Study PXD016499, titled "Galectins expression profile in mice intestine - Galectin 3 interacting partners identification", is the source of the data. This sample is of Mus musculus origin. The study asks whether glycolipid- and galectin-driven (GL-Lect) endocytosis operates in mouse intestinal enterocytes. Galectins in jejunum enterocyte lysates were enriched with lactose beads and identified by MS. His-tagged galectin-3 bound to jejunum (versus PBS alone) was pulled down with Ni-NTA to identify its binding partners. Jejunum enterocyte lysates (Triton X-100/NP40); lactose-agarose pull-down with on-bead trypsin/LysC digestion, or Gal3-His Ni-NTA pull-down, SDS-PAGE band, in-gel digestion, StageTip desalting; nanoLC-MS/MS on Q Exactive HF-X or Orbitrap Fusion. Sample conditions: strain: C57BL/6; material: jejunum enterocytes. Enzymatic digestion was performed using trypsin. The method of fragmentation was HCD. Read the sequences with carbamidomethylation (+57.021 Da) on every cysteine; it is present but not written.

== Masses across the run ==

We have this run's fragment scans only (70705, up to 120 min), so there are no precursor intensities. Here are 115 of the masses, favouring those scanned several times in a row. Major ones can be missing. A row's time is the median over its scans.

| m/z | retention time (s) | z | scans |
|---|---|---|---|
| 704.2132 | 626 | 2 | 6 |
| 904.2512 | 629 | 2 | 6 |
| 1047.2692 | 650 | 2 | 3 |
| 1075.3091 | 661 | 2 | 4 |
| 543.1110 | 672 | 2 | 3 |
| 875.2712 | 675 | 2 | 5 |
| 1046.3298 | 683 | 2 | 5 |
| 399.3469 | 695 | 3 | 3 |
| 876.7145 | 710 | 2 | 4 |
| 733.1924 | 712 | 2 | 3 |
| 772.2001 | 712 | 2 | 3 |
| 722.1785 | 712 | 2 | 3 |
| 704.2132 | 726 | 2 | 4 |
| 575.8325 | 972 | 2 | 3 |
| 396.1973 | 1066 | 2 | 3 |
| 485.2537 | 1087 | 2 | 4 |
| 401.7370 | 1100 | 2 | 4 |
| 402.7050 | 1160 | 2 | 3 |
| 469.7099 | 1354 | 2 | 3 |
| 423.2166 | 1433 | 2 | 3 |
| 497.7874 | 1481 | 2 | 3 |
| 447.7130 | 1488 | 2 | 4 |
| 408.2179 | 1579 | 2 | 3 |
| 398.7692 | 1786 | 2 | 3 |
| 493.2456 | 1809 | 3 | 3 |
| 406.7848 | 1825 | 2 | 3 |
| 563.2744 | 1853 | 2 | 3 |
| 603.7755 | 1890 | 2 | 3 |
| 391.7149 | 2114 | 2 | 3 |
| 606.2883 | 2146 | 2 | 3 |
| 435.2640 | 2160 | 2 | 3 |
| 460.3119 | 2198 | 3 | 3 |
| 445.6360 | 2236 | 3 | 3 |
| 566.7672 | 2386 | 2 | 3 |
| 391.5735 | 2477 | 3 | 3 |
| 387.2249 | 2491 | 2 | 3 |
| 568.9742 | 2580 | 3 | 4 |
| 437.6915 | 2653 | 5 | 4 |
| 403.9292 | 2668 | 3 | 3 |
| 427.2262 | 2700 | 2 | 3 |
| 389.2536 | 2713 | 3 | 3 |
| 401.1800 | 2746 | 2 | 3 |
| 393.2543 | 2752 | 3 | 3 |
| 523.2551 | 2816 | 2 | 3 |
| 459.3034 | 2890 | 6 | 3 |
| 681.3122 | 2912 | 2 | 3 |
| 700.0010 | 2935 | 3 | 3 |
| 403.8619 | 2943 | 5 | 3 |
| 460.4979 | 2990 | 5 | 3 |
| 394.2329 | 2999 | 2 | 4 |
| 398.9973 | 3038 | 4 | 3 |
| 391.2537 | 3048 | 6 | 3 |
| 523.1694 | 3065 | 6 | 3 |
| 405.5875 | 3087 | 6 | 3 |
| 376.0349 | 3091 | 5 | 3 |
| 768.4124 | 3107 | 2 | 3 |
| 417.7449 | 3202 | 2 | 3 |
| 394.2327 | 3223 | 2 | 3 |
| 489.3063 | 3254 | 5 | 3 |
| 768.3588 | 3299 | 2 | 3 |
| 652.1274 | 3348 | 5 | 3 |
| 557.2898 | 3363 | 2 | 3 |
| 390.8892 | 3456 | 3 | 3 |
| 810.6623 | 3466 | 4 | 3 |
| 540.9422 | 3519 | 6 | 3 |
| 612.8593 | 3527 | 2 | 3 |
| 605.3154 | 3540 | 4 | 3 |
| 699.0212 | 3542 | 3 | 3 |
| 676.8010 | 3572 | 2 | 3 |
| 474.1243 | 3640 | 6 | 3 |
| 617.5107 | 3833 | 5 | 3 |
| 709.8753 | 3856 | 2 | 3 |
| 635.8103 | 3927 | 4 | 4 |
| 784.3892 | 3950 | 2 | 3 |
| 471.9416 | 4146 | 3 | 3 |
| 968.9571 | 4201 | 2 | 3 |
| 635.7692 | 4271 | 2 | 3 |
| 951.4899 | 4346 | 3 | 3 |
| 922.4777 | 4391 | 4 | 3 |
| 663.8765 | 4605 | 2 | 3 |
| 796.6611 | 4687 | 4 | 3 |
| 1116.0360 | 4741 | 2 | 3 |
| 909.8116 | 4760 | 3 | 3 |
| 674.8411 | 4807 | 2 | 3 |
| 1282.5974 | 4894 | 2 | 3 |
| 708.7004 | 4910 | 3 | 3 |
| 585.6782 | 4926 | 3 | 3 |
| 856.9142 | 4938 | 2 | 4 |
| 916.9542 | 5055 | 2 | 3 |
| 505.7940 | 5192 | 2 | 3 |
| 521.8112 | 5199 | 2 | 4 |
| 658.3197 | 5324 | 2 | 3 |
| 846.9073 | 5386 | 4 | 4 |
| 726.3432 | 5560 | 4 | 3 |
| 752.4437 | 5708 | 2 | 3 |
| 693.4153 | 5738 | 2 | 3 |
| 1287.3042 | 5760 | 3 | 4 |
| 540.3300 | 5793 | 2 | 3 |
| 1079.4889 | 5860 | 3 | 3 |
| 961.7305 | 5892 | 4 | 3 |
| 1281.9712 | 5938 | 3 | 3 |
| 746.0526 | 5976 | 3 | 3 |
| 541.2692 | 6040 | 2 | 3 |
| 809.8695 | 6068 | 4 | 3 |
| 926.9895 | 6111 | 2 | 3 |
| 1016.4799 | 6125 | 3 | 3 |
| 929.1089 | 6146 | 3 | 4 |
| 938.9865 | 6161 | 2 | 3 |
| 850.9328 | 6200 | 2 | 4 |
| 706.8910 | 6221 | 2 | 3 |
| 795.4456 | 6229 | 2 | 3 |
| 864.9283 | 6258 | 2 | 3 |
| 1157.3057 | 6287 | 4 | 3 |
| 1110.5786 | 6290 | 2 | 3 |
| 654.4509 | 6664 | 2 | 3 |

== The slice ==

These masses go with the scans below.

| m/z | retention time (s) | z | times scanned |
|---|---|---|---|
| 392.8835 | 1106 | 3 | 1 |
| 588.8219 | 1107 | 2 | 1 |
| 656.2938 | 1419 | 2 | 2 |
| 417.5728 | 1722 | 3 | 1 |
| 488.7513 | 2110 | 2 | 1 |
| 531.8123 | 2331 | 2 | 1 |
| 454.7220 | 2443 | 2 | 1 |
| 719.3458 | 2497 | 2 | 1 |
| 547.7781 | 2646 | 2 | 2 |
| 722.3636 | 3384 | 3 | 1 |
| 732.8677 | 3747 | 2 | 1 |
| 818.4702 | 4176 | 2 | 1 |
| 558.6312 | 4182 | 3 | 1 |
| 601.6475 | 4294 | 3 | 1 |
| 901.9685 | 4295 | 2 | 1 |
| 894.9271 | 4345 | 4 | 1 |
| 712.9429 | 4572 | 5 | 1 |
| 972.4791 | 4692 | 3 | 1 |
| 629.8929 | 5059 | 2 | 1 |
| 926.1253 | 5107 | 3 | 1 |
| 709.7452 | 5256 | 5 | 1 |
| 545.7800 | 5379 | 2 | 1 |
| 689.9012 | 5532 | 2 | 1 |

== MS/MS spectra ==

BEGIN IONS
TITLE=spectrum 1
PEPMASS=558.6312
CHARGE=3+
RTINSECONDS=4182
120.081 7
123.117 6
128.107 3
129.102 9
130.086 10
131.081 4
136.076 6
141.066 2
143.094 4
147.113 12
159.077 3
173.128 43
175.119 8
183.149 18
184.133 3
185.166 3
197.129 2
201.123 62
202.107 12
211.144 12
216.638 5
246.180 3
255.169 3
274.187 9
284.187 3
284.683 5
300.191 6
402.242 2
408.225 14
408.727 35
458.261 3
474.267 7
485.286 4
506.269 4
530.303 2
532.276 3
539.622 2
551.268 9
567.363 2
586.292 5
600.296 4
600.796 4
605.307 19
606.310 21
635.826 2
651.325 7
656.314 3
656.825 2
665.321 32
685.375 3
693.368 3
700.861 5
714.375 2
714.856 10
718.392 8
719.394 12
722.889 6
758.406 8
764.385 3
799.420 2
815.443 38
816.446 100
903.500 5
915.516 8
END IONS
Proposed peptides: no confident match

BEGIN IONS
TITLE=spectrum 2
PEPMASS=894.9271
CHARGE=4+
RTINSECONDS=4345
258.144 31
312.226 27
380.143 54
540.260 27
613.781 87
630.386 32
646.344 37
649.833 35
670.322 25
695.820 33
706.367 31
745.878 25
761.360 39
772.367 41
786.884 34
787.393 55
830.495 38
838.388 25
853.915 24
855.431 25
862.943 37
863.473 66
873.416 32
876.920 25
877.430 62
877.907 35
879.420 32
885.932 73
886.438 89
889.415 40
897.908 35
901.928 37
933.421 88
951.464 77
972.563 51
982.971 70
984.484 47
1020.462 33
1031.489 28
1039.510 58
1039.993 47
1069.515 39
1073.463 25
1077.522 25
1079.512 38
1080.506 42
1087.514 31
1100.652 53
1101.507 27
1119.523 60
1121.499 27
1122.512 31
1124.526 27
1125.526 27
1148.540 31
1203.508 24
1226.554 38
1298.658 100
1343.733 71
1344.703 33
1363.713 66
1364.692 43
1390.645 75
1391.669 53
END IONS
Proposed peptides:
1. DVMQNHLLQM(ox)LCLVAM(ox)EKPATTGSDDVRDEK	strong
Interpreted peaks: {"258.144": "y2-H2O", "540.260": "b9²⁺", "613.781": "b10²⁺", "646.344": "y5", "670.322": "b11²⁺", "695.820": "y13²⁺", "761.360": "y6", "838.388": "b7", "897.908": "y16²⁺", "933.421": "y17²⁺", "951.464": "b8", "982.971": "y18²⁺", "1020.462": "y9", "1039.510": "y19²⁺", "1079.512": "b9", "1080.506": "b9 13C", "1087.514": "y20-CH4SO²⁺", "1119.523": "y20²⁺", "1121.499": "y10", "1122.512": "y10 13C", "1226.554": "b10", "1390.645": "y13"}

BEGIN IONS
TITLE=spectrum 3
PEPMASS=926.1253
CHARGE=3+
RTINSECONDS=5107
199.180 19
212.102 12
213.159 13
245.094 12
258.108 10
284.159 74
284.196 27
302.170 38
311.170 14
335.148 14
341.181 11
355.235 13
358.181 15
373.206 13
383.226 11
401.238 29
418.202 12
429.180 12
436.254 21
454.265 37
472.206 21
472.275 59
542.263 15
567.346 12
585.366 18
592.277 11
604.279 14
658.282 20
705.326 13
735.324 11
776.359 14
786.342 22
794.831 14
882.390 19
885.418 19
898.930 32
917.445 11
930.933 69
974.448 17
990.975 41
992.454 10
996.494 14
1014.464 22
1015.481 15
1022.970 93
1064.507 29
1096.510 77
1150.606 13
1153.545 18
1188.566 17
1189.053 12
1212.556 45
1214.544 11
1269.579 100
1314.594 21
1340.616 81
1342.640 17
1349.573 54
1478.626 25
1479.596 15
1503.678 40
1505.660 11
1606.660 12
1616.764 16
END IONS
Proposed peptides:
1. STIVAIFPSPM(ox)LYAGPTEVQWHCR	very strong
Interpreted peaks: {"213.159": "int IV", "245.094": "int PM(ox)", "284.159": "b3-H2O", "284.196": "int IVA", "302.170": "b3", "335.148": "y2", "358.181": "int PM(ox)L", "383.226": "b4-H2O", "401.238": "b4", "429.180": "int PSPM(ox)", "454.265": "b5-H2O", "472.206": "y3", "472.275": "b5", "542.263": "int PSPM(ox)L", "567.346": "b6-H2O", "585.366": "b6", "592.277": "int PM(ox)LYA", "658.282": "y4", "705.326": "int PSPM(ox)LY", "786.342": "y5", "882.390": "y14²⁺", "885.418": "y6", "898.930": "y15-CH4SO²⁺", "930.933": "y15²⁺", "974.448": "y16²⁺", "990.975": "y17-CH4SO²⁺", "1014.464": "y7", "1022.970": "y17²⁺", "1064.507": "y18-CH4SO²⁺", "1096.510": "y18²⁺", "1188.566": "y20²⁺", "1212.556": "y9", "1269.579": "y10", "1340.616": "y11", "1503.678": "y12", "1616.764": "y13"}

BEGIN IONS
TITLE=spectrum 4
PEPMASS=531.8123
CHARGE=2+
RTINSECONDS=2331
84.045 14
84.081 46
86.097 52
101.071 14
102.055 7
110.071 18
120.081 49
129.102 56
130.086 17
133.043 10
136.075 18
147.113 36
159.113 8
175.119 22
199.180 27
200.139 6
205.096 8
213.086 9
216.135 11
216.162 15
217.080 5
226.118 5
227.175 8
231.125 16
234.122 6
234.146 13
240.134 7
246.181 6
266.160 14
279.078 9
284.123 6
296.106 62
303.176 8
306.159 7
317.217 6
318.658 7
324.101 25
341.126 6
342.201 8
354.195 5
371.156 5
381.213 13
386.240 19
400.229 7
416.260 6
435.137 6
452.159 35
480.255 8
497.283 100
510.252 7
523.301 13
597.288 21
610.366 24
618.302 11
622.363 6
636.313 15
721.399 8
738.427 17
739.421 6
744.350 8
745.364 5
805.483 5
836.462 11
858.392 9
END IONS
Proposed peptides:
1. KEEIFVAVK	very strong
Interpreted peaks: {"84.045": "imm(E-H2O)", "84.081": "imm(K-NH3)", "86.097": "imm(L/I)", "102.055": "imm(E)", "120.081": "imm(F)", "129.102": "y1-H2O", "130.086": "y1-NH3", "147.113": "y1", "240.134": "b2-H2O", "246.181": "y2", "317.217": "y3", "523.301": "prec-NH3²⁺", "805.483": "y7"}
Likely co-fragmented peptide: KHPDASVNFSEFSK (3+, m/z 531.60): y2 234.146, b2 266.160, y3 381.213, y4 510.252, y5 597.288, b6 636.313

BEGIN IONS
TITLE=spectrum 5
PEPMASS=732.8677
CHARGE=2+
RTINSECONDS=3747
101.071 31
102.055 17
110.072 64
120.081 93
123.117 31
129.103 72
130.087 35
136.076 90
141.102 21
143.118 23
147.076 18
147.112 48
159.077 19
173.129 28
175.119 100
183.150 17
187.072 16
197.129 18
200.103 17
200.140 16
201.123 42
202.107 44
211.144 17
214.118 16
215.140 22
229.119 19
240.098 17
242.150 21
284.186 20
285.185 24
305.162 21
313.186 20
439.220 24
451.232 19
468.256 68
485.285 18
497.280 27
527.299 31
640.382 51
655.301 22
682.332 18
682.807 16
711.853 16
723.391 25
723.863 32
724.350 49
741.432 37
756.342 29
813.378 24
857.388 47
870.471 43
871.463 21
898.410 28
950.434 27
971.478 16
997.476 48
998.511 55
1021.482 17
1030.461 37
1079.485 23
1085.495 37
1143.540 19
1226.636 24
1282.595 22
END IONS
Proposed peptides:
1. (+26)-RGLDVSSCEIFR	strong
Interpreted peaks: {"102.055": "imm(E)", "120.081": "imm(F)", "175.119": "y1", "305.162": "y2-NH3", "451.232": "b4-NH3", "468.256": "b4", "723.391": "b7-H2O", "723.863": "prec-H2O²⁺", "724.350": "y5", "898.410": "y7", "997.476": "y8", "1030.461": "b9", "1143.540": "b10", "1282.595": "y11"}

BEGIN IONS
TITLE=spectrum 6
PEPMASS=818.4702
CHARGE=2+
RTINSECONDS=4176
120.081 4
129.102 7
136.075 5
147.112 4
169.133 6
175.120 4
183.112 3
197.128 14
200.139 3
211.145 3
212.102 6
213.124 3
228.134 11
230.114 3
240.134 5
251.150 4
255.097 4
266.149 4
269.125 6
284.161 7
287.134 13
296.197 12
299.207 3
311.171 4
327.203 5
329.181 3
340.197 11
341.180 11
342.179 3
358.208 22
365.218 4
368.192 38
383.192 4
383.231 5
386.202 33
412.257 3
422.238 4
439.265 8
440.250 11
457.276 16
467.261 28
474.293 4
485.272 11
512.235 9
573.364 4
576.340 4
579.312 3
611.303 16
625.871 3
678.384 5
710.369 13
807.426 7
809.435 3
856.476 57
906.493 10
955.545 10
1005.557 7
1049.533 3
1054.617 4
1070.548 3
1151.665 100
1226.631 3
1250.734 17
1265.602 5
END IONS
Proposed peptides:
1. GTAGVVPVVPGEVEVVK	very strong
Interpreted peaks: {"129.102": "y1-H2O", "147.112": "y1", "169.133": "int VP-CO", "197.128": "int VP", "212.102": "b3-H2O", "228.134": "int AGV", "230.114": "b3", "269.125": "b4-H2O", "287.134": "b4", "296.197": "int VVP", "327.203": "int AGVV", "329.181": "int TAGV", "358.208": "a5", "368.192": "b5-H2O", "383.192": "int VPGE", "386.202": "b5", "457.276": "a6", "467.261": "b6-H2O", "474.293": "y4", "485.272": "b6", "512.235": "int PGEVE", "573.364": "y5", "576.340": "y11²⁺", "579.312": "int PVVPGE", "611.303": "int PGEVEV", "625.871": "y12²⁺", "856.476": "y8", "955.545": "y9", "1054.617": "y10", "1151.665": "y11", "1250.734": "y12"}

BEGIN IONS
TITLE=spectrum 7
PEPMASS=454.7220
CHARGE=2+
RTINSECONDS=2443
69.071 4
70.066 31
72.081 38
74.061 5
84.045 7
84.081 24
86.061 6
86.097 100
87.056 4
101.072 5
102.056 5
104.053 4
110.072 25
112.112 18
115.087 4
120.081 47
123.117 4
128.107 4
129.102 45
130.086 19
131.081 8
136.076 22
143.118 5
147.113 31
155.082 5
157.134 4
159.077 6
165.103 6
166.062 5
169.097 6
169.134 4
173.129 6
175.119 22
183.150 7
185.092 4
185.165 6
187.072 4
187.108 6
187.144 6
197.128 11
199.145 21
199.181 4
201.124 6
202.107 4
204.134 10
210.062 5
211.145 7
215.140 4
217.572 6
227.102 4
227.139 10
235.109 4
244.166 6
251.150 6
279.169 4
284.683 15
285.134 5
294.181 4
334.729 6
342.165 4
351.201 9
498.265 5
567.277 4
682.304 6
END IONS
Proposed peptides:
1. (+26)-ISDSEGFK	moderate
Interpreted peaks: {"84.045": "imm(E-H2O)", "84.081": "imm(K-NH3)", "86.097": "imm(L/I)", "102.056": "imm(E)", "112.112": "a1", "120.081": "imm(F)", "129.102": "y1-H2O", "130.086": "y1-NH3", "147.113": "y1", "199.145": "a2", "227.139": "b2", "294.181": "y2", "342.165": "b3", "351.201": "y3", "567.277": "y5", "682.304": "y6"}

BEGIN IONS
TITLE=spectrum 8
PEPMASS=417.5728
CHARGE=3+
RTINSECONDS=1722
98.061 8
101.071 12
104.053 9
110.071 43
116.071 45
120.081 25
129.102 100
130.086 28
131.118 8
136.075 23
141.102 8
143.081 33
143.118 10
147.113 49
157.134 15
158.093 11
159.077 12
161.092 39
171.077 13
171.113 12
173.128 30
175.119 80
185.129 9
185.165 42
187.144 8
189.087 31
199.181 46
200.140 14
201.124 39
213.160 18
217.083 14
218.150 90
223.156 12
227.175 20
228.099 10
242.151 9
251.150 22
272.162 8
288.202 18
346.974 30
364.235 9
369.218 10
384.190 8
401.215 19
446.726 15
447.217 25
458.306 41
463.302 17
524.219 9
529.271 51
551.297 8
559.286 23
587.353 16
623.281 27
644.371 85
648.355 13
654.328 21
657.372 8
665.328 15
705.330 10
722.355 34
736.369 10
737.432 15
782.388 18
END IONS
Proposed peptides:
1. HLLVMKGAPER	very strong
Interpreted peaks: {"104.053": "imm(M)", "110.071": "imm(H)", "158.093": "y1-NH3", "175.119": "y1", "223.156": "a2", "251.150": "b2", "364.235": "b3", "384.190": "y3-NH3", "401.215": "y3", "463.302": "b4", "529.271": "y5", "657.372": "y6"}

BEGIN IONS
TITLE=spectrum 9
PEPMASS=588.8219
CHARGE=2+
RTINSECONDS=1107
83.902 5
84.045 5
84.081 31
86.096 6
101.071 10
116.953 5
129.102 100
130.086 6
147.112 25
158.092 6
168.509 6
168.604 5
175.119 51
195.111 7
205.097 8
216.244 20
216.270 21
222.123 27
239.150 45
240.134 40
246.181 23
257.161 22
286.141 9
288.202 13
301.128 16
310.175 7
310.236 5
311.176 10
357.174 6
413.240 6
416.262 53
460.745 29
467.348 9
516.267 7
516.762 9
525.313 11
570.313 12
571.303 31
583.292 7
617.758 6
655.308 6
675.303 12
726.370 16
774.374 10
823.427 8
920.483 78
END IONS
Proposed peptides:
1. KQPPHDVEVK	very strong
Interpreted peaks: {"84.045": "imm(E-H2O)", "84.081": "imm(K-NH3)", "101.071": "imm(Q)", "129.102": "y1-H2O", "130.086": "y1-NH3", "147.112": "y1", "195.111": "int PP", "239.150": "b2-H2O", "240.134": "b2-NH3", "246.181": "y2", "257.161": "b2", "460.745": "y8²⁺", "570.313": "b5-H2O", "571.303": "b5-NH3", "823.427": "y7", "920.483": "y8"}

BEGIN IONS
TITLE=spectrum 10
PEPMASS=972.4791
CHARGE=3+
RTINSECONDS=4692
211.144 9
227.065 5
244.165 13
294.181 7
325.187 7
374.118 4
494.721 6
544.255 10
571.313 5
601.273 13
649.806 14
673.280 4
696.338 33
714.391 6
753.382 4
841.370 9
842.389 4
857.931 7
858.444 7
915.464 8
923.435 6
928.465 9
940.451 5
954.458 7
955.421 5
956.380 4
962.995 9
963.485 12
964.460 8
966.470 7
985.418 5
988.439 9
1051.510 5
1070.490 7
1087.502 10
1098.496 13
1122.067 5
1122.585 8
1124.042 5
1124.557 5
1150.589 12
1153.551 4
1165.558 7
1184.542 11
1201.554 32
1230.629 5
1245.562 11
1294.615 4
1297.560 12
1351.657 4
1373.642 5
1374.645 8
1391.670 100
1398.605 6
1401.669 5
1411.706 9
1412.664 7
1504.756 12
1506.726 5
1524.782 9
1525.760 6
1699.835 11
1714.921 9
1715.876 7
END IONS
Proposed peptides:
1. (ac)-DSENKGPAFVNPLIPENKEEEELFK	moderate
Interpreted peaks: {"211.144": "int PL", "227.065": "b2-H2O", "294.181": "y2", "325.187": "int NPL", "374.118": "b3", "494.721": "b9²⁺", "544.255": "b10²⁺", "601.273": "b11²⁺", "649.806": "b12²⁺", "673.280": "b6", "696.338": "y11²⁺", "841.370": "b8", "857.931": "y14²⁺", "923.435": "y7", "966.470": "prec-H2O³⁺", "988.439": "b9", "1051.510": "y8", "1070.490": "b10-NH3", "1087.502": "b10", "1122.067": "y19²⁺", "1150.589": "y20²⁺", "1165.558": "y9", "1184.542": "b11-NH3", "1201.554": "b11", "1294.615": "y10", "1373.642": "y11-H2O", "1374.645": "y11-NH3", "1391.670": "y11", "1411.706": "b13", "1504.756": "y12", "1524.782": "b14", "1714.921": "y14"}

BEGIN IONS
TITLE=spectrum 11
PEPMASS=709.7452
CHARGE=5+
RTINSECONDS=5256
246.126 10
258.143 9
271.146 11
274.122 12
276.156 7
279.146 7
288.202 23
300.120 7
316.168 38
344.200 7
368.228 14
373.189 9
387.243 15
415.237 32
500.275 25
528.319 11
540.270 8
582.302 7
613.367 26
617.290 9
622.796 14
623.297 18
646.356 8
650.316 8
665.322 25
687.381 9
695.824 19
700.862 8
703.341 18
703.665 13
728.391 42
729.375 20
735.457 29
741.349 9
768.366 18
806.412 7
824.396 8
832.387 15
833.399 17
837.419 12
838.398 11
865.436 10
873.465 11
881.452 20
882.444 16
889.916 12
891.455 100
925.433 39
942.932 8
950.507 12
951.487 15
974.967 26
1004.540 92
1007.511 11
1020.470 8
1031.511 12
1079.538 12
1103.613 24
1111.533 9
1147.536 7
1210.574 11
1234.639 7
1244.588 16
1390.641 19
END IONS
Compared with scan 2, this peptide measures about 31.99 Da lighter. Shared peaks include that scan's b7, b9²⁺, y5, y9, y13 and y13²⁺.
Proposed peptides:
1. DVMQNHLLQMLCLVAMEKPATTGSDDVRDEK	strong
Interpreted peaks: {"258.143": "y2-H2O", "276.156": "y2", "373.189": "int LQM", "415.237": "int LVAM", "540.270": "b9²⁺", "617.290": "y17³⁺", "646.356": "y5", "650.316": "y18³⁺", "695.824": "y13²⁺", "741.349": "y20³⁺", "824.396": "y15²⁺", "838.398": "b7", "889.916": "y16²⁺", "925.433": "y17²⁺", "951.487": "b8", "974.967": "y18²⁺", "1020.470": "y9", "1031.511": "y19²⁺", "1079.538": "b9", "1111.533": "y20²⁺", "1210.574": "b10", "1390.641": "y13"}

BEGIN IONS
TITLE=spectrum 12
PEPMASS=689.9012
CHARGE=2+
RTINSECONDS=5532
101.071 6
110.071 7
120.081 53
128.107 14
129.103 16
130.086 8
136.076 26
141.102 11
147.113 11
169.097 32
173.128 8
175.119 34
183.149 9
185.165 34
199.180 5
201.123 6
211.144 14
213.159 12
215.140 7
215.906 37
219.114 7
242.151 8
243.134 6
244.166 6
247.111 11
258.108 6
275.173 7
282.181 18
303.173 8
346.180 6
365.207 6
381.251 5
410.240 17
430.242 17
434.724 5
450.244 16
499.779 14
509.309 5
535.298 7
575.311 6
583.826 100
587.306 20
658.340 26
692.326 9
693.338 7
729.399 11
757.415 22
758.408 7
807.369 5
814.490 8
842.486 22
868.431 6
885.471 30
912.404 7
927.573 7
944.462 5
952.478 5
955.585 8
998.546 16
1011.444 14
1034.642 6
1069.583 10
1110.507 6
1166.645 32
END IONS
Proposed peptides:
1. VIPALQVAHFQR	very strong
Interpreted peaks: {"101.071": "imm(Q)", "110.071": "imm(H)", "120.081": "imm(F)", "141.102": "int PA-CO", "169.097": "int PA", "175.119": "y1", "183.149": "int IP-CO", "185.165": "a2", "211.144": "int IP", "213.159": "b2", "242.151": "int LQ", "282.181": "int IPA", "303.173": "y2", "381.251": "b4", "410.240": "int PALQ", "434.724": "y7-NH3²⁺", "450.244": "y3", "499.779": "y8²⁺", "509.309": "int PALQV", "535.298": "y9²⁺", "575.311": "y10-NH3²⁺", "583.826": "y10²⁺", "587.306": "y4", "658.340": "y5", "757.415": "y6", "868.431": "y7-NH3", "885.471": "y7", "998.546": "y8", "1069.583": "y9", "1166.645": "y10"}

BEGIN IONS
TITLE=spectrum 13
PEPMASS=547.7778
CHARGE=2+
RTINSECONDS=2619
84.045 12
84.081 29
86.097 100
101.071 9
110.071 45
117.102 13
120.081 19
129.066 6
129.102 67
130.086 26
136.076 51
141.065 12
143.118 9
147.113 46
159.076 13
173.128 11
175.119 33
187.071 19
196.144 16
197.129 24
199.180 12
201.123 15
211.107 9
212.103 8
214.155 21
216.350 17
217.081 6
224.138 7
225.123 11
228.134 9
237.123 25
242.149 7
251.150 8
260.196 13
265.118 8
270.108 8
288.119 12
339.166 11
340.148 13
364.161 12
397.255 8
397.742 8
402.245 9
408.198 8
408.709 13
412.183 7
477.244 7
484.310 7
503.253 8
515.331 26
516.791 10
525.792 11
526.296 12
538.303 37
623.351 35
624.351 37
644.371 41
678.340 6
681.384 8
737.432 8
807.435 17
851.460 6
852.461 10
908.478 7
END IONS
Proposed peptides:
1. ADTYELQVR	very strong
Interpreted peaks: {"84.045": "imm(E-H2O)", "86.097": "imm(L/I)", "101.071": "imm(Q)", "136.076": "imm(Y)", "159.076": "a2", "175.119": "y1", "187.071": "b2", "270.108": "b3-H2O", "288.119": "b3", "402.245": "y3", "503.253": "y8-H2O²⁺", "515.331": "y4", "644.371": "y5", "807.435": "y6", "908.478": "y7"}
Likely co-fragmented peptide: QLDLPEHLK (2+, m/z 546.81): y1 147.113, b2 242.149, y2 260.196, y3 397.255, y4 526.296, y5 623.351, y7 851.460

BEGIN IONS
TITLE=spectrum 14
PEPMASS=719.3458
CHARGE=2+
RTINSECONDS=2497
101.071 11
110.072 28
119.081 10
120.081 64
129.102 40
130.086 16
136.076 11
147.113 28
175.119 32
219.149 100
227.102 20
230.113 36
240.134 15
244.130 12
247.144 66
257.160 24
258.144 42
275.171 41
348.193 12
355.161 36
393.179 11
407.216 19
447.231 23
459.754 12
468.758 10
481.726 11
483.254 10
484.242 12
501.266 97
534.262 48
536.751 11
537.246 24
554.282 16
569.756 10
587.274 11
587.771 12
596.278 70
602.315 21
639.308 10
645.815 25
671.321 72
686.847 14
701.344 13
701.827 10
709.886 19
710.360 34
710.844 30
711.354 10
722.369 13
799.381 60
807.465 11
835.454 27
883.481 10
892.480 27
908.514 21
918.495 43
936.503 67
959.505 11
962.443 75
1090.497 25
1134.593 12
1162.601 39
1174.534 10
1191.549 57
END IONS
Proposed peptides:
1. QKEPAGESGQHNR	very weak
2. STGRNAETRCGTK	very weak
Another sequence also explains some of the peaks.
Interpreted peaks, taking the likeliest candidate: {"101.071": "a1", "110.072": "imm(H)", "175.119": "y1", "240.134": "b2-NH3", "257.160": "b2", "483.254": "b4", "537.246": "y4-NH3", "554.282": "b5", "710.844": "prec-NH3²⁺"}

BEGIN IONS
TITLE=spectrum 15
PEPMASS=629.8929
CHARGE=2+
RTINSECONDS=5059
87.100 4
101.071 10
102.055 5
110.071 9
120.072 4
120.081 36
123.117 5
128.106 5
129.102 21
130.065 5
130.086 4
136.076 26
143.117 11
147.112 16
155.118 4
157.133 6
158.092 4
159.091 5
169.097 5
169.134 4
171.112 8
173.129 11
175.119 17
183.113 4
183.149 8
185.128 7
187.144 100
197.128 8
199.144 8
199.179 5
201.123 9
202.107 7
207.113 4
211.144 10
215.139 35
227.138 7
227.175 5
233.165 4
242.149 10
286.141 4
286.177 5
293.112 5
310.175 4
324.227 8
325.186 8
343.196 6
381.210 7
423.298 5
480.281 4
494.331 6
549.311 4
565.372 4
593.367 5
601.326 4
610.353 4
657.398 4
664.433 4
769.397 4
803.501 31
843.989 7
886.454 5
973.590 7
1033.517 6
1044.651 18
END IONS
Proposed peptides:
1. TLAGLPLLVAYK	very strong
Interpreted peaks: {"129.102": "y1-H2O", "130.086": "y1-NH3", "136.076": "imm(Y)", "143.117": "int GL-CO", "147.112": "y1", "157.133": "int LA-CO", "171.112": "int GL", "183.149": "int LP-CO", "185.128": "int LA", "187.144": "a2", "197.128": "b2-H2O", "199.179": "int LL-CO", "211.144": "int LP", "215.139": "b2", "227.175": "int LL", "242.149": "int LAG", "286.177": "b3", "310.175": "y2", "324.227": "int LPL", "325.186": "b4-H2O", "343.196": "b4", "381.210": "y3", "423.298": "int PLLV", "480.281": "y4", "494.331": "int PLLVA", "593.367": "y5", "657.398": "int PLLVAY", "803.501": "y7", "973.590": "y9", "1044.651": "y10"}

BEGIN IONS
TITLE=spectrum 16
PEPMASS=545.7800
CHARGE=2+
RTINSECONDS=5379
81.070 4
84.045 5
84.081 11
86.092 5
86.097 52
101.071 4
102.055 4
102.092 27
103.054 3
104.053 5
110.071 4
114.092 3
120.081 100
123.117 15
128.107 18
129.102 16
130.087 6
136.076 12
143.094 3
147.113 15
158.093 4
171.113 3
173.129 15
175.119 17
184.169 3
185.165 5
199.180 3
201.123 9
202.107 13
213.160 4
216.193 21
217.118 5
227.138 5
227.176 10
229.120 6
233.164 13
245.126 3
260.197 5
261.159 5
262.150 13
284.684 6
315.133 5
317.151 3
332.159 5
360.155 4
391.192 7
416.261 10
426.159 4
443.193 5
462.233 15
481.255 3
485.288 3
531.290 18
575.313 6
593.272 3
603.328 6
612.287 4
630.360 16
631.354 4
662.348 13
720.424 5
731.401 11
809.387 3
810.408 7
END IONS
Proposed peptides: unidentified

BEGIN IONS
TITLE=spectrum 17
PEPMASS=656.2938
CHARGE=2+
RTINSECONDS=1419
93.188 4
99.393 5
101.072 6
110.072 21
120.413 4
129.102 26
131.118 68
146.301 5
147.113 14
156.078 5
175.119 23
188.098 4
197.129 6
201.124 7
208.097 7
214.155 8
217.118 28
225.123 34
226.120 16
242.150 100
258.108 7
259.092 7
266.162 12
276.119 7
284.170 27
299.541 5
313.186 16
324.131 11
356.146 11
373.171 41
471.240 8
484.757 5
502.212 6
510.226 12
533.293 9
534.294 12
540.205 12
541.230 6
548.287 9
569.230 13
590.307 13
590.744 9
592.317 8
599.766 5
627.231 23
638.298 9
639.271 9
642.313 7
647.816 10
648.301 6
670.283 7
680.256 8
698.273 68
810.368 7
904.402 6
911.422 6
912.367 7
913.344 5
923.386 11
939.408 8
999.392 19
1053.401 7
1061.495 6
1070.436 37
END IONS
Proposed peptides:
1. LQASSEGHEPQE	very strong
Interpreted peaks: {"101.072": "imm(Q)", "110.072": "imm(H)", "214.155": "a2", "225.123": "b2-NH3", "226.120": "int PQ", "242.150": "b2", "258.108": "y2-H2O", "259.092": "y2-NH3", "276.119": "y2", "313.186": "b3", "324.131": "int EGH", "356.146": "y3-NH3", "373.171": "y3", "502.212": "y4", "510.226": "b10-NH3²⁺", "590.744": "y11-H2O²⁺", "639.271": "y5", "810.368": "b8", "911.422": "a9", "912.367": "y8", "939.408": "b9", "999.392": "y9", "1053.401": "y10-NH3", "1070.436": "y10"}

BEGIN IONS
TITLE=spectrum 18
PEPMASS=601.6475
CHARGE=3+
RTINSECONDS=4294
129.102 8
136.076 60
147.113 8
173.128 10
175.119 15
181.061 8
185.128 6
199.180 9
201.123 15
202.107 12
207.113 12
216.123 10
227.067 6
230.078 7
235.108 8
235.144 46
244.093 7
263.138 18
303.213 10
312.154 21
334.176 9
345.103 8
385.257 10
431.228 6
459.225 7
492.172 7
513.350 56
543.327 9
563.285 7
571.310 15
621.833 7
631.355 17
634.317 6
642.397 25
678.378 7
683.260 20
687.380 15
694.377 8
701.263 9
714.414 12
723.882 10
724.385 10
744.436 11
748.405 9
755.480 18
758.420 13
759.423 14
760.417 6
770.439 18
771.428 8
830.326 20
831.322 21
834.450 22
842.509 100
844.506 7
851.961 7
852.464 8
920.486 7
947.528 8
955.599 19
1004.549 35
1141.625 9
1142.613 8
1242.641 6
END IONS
Proposed peptides:
1. QDLDDNFISLEPLRK	very strong
Interpreted peaks: {"129.102": "y1-H2O", "147.113": "y1", "227.067": "b2-NH3", "244.093": "b2", "303.213": "y2", "345.103": "int DDN", "492.172": "int DDNF", "513.350": "y4", "543.327": "y9-NH3²⁺", "642.397": "y5", "683.260": "b6-H2O", "723.882": "y12²⁺", "724.385": "y12²⁺ 13C", "755.480": "y6", "771.428": "y13-H2O²⁺", "830.326": "b7-H2O", "831.322": "b7-NH3", "842.509": "y7", "955.599": "y8"}
Likely co-fragmented peptide: VYAILTHGIFSGPAISR (3+, m/z 601.34): y1 175.119, b2 263.138, b3 334.176, y7 687.380, y8 834.450, y9 947.528, y10 1004.549

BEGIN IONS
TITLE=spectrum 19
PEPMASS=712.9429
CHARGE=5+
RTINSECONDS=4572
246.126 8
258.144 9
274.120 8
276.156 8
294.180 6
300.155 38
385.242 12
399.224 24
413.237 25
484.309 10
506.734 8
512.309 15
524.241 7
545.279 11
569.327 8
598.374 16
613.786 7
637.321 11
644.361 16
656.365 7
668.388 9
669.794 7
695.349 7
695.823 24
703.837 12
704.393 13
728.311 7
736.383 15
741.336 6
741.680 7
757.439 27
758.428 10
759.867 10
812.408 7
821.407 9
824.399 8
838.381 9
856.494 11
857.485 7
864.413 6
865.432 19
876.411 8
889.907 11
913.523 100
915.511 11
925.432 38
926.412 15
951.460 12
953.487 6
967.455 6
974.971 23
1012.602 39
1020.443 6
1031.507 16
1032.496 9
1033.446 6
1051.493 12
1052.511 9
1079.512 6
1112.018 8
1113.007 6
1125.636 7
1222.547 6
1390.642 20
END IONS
Against scan 2, the neutral mass is about 16.00 Da lighter. Shared peaks include that scan's b7, b8, b9, b10²⁺, y9, y13 and y13²⁺. Moved by the same mass, divided by the ion's charge: scan 2's y16²⁺ to 889.907, y17²⁺ to 925.432, y18²⁺ to 974.971, y19²⁺ to 1031.507.
Proposed peptides:
1. DVMQNHLLQM(ox)LCLVAMEKPATTGSDDVRDEK	very strong
Interpreted peaks: {"258.144": "y2-H2O", "276.156": "y2", "613.786": "b10²⁺", "695.823": "y13²⁺", "741.336": "b12-H2O²⁺", "759.867": "y14²⁺", "824.399": "y15²⁺", "838.381": "b7", "876.411": "y7", "889.907": "y16²⁺", "925.432": "y17²⁺", "951.460": "b8", "974.971": "y18²⁺", "1020.443": "y9", "1031.507": "y19²⁺", "1079.512": "b9", "1222.547": "y11", "1390.642": "y13"}
Likely co-fragmented peptide: IGELVGVLVNHFK (2+, m/z 712.92): y2 294.180, b3 300.155, b4 413.237, b5 512.309, y4 545.279, b6 569.327, y8 913.523

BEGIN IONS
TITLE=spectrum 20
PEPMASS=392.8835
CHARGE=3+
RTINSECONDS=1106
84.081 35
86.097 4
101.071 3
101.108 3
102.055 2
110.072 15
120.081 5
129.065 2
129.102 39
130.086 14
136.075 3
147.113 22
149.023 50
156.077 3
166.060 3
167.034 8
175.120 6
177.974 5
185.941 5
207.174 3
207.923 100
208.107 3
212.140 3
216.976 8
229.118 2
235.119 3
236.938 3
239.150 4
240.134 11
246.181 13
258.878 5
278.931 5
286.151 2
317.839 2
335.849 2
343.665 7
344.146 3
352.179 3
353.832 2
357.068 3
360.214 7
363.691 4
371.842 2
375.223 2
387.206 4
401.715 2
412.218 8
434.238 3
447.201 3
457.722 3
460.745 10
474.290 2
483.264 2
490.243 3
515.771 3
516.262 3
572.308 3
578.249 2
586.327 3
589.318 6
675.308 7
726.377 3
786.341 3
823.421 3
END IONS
Same neutral mass as scan 9, in a different charge state and at about the same time. The peaks in common include scan 9's y1, y2 and y8²⁺.
Proposed peptides:
1. KQPPHDVEVK	very strong
Interpreted peaks: {"84.081": "imm(K-NH3)", "101.071": "imm(Q)", "101.108": "a1", "102.055": "imm(E)", "110.072": "imm(H)", "120.081": "b2-H2O²⁺", "129.102": "y1-H2O", "130.086": "y1-NH3", "147.113": "y1", "239.150": "b2-H2O", "240.134": "b2-NH3", "246.181": "y2", "286.151": "b5-NH3²⁺", "343.665": "b6-NH3²⁺", "344.146": "int DVE", "352.179": "b6²⁺", "363.691": "y6²⁺", "375.223": "y3", "387.206": "prec-NH3³⁺", "401.715": "b7²⁺", "412.218": "y7²⁺", "434.238": "b4-NH3", "447.201": "int PPHD", "457.722": "b8-NH3²⁺", "460.745": "y8²⁺", "474.290": "y4", "515.771": "b9²⁺", "516.262": "y9-NH3²⁺", "589.318": "y5", "675.308": "int PPHDVE", "726.377": "y6"}

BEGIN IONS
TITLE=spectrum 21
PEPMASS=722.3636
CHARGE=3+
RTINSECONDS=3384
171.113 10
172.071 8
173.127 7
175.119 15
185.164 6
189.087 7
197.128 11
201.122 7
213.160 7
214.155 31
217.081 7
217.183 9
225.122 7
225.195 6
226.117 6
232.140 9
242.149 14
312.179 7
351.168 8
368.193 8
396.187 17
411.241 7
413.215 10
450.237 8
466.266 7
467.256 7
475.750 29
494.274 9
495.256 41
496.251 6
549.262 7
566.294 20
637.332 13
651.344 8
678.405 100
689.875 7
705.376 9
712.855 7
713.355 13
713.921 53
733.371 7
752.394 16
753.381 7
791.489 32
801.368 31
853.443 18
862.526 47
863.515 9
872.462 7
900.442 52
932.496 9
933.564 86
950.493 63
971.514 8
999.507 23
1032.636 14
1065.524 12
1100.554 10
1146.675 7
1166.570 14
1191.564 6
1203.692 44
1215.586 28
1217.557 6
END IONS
Proposed peptides:
1. DTEGRLEVVTDPTTNAGYVK	very strong
Interpreted peaks: {"189.087": "a2", "217.081": "b2", "225.122": "y4-NH3²⁺", "368.193": "y7-NH3²⁺", "466.266": "y4", "475.750": "y9²⁺", "651.344": "y6", "752.394": "y7", "801.368": "b7", "853.443": "y8", "900.442": "b8", "932.496": "y9-H2O", "950.493": "y9", "971.514": "a9", "999.507": "b9", "1065.524": "y10", "1100.554": "b10", "1166.570": "y11", "1215.586": "b11"}

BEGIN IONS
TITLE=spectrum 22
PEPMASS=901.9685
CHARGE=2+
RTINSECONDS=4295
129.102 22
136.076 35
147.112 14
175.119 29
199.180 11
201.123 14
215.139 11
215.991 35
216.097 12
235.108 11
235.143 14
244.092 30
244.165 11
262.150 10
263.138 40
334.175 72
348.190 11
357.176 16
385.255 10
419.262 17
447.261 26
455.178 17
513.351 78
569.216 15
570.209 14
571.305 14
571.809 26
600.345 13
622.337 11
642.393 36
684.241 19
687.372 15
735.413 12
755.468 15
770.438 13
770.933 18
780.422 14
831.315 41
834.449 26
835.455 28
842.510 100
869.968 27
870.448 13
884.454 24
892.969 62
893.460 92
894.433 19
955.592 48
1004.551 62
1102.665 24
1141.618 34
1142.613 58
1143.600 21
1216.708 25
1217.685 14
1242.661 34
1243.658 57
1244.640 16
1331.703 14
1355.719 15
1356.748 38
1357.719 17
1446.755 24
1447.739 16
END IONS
The same neutral mass as scan 18, at another charge and at about the same time. Shared peaks include that scan's b2, y1, y4, y5, y6, y7 and y8.
Proposed peptides:
1. QDLDDNFISLEPLRK	very strong
Interpreted peaks: {"129.102": "y1-H2O", "147.112": "y1", "201.123": "int IS", "216.097": "a2", "244.092": "b2", "348.190": "int FIS", "357.176": "b3", "455.178": "b4-NH3", "513.351": "y4", "569.216": "b5-H2O", "570.209": "b5-NH3", "600.345": "y10-NH3²⁺", "642.393": "y5", "684.241": "b6-NH3", "755.468": "y6", "780.422": "y13²⁺", "831.315": "b7-NH3", "842.510": "y7", "892.969": "prec-H2O²⁺", "893.460": "prec-NH3²⁺", "955.592": "y8", "1102.665": "y9", "1216.708": "y10", "1446.755": "y12"}
Likely co-fragmented peptide: VYAILTHGIFSGPAISR (2+, m/z 901.50): y1 175.119, y2 262.150, b2 263.138, b3 334.175, b4 447.261, y8 834.449, y10 1004.551, y12 1242.661

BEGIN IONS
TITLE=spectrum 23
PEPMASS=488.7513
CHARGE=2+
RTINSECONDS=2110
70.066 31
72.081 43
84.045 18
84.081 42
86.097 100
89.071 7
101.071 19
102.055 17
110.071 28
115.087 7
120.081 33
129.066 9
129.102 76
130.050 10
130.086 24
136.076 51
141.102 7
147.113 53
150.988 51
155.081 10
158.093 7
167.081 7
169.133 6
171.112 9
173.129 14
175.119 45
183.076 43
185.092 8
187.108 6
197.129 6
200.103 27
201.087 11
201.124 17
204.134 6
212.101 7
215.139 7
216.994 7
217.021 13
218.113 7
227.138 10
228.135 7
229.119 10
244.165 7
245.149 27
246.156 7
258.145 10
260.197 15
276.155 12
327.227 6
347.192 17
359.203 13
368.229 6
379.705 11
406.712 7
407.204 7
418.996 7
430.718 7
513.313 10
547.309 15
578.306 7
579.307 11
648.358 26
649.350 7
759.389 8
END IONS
Proposed peptides:
1. (ac)-SAQTSLAEK	very strong
Interpreted peaks: {"84.045": "imm(E-H2O)", "84.081": "imm(K-NH3)", "86.097": "imm(L/I)", "101.071": "imm(Q)", "102.055": "a1", "129.102": "y1-H2O", "130.050": "b1", "130.086": "y1-NH3", "147.113": "y1", "183.076": "b2-H2O", "201.087": "b2", "258.145": "y2-H2O", "276.155": "y2", "347.192": "y3", "379.705": "y7-H2O²⁺", "547.309": "y5", "648.358": "y6", "759.389": "y7-NH3"}

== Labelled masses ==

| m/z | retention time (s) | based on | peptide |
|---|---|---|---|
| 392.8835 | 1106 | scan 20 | KQPPHDVEVK |
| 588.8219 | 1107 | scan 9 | KQPPHDVEVK |
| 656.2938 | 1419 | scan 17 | LQASSEGHEPQE |
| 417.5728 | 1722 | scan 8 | HLLVMKGAPER |
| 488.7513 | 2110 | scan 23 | (ac)-SAQTSLAEK |
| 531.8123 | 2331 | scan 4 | KEEIFVAVK |
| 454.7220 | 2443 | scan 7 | (+26)-ISDSEGFK (uncertain) |
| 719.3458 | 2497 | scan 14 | QKEPAGESGQHNR (only a guess) |
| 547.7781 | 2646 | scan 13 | ADTYELQVR |
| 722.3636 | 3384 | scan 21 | DTEGRLEVVTDPTTNAGYVK |
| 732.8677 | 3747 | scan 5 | (+26)-RGLDVSSCEIFR |
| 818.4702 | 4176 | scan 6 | GTAGVVPVVPGEVEVVK |
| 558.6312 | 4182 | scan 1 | not assigned |
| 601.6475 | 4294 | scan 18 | QDLDDNFISLEPLRK |
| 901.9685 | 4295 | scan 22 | QDLDDNFISLEPLRK |
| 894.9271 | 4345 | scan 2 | DVMQNHLLQM(ox)LCLVAM(ox)EKPATTGSDDVRDEK |
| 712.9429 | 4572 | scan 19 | DVMQNHLLQM(ox)LCLVAMEKPATTGSDDVRDEK |
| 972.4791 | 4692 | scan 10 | (ac)-DSENKGPAFVNPLIPENKEEEELFK (uncertain) |
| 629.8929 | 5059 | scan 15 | TLAGLPLLVAYK |
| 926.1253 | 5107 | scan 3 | STIVAIFPSPM(ox)LYAGPTEVQWHCR |
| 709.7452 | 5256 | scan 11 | DVMQNHLLQMLCLVAMEKPATTGSDDVRDEK |
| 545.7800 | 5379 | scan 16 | not assigned |
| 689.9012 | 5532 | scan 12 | VIPALQVAHFQR |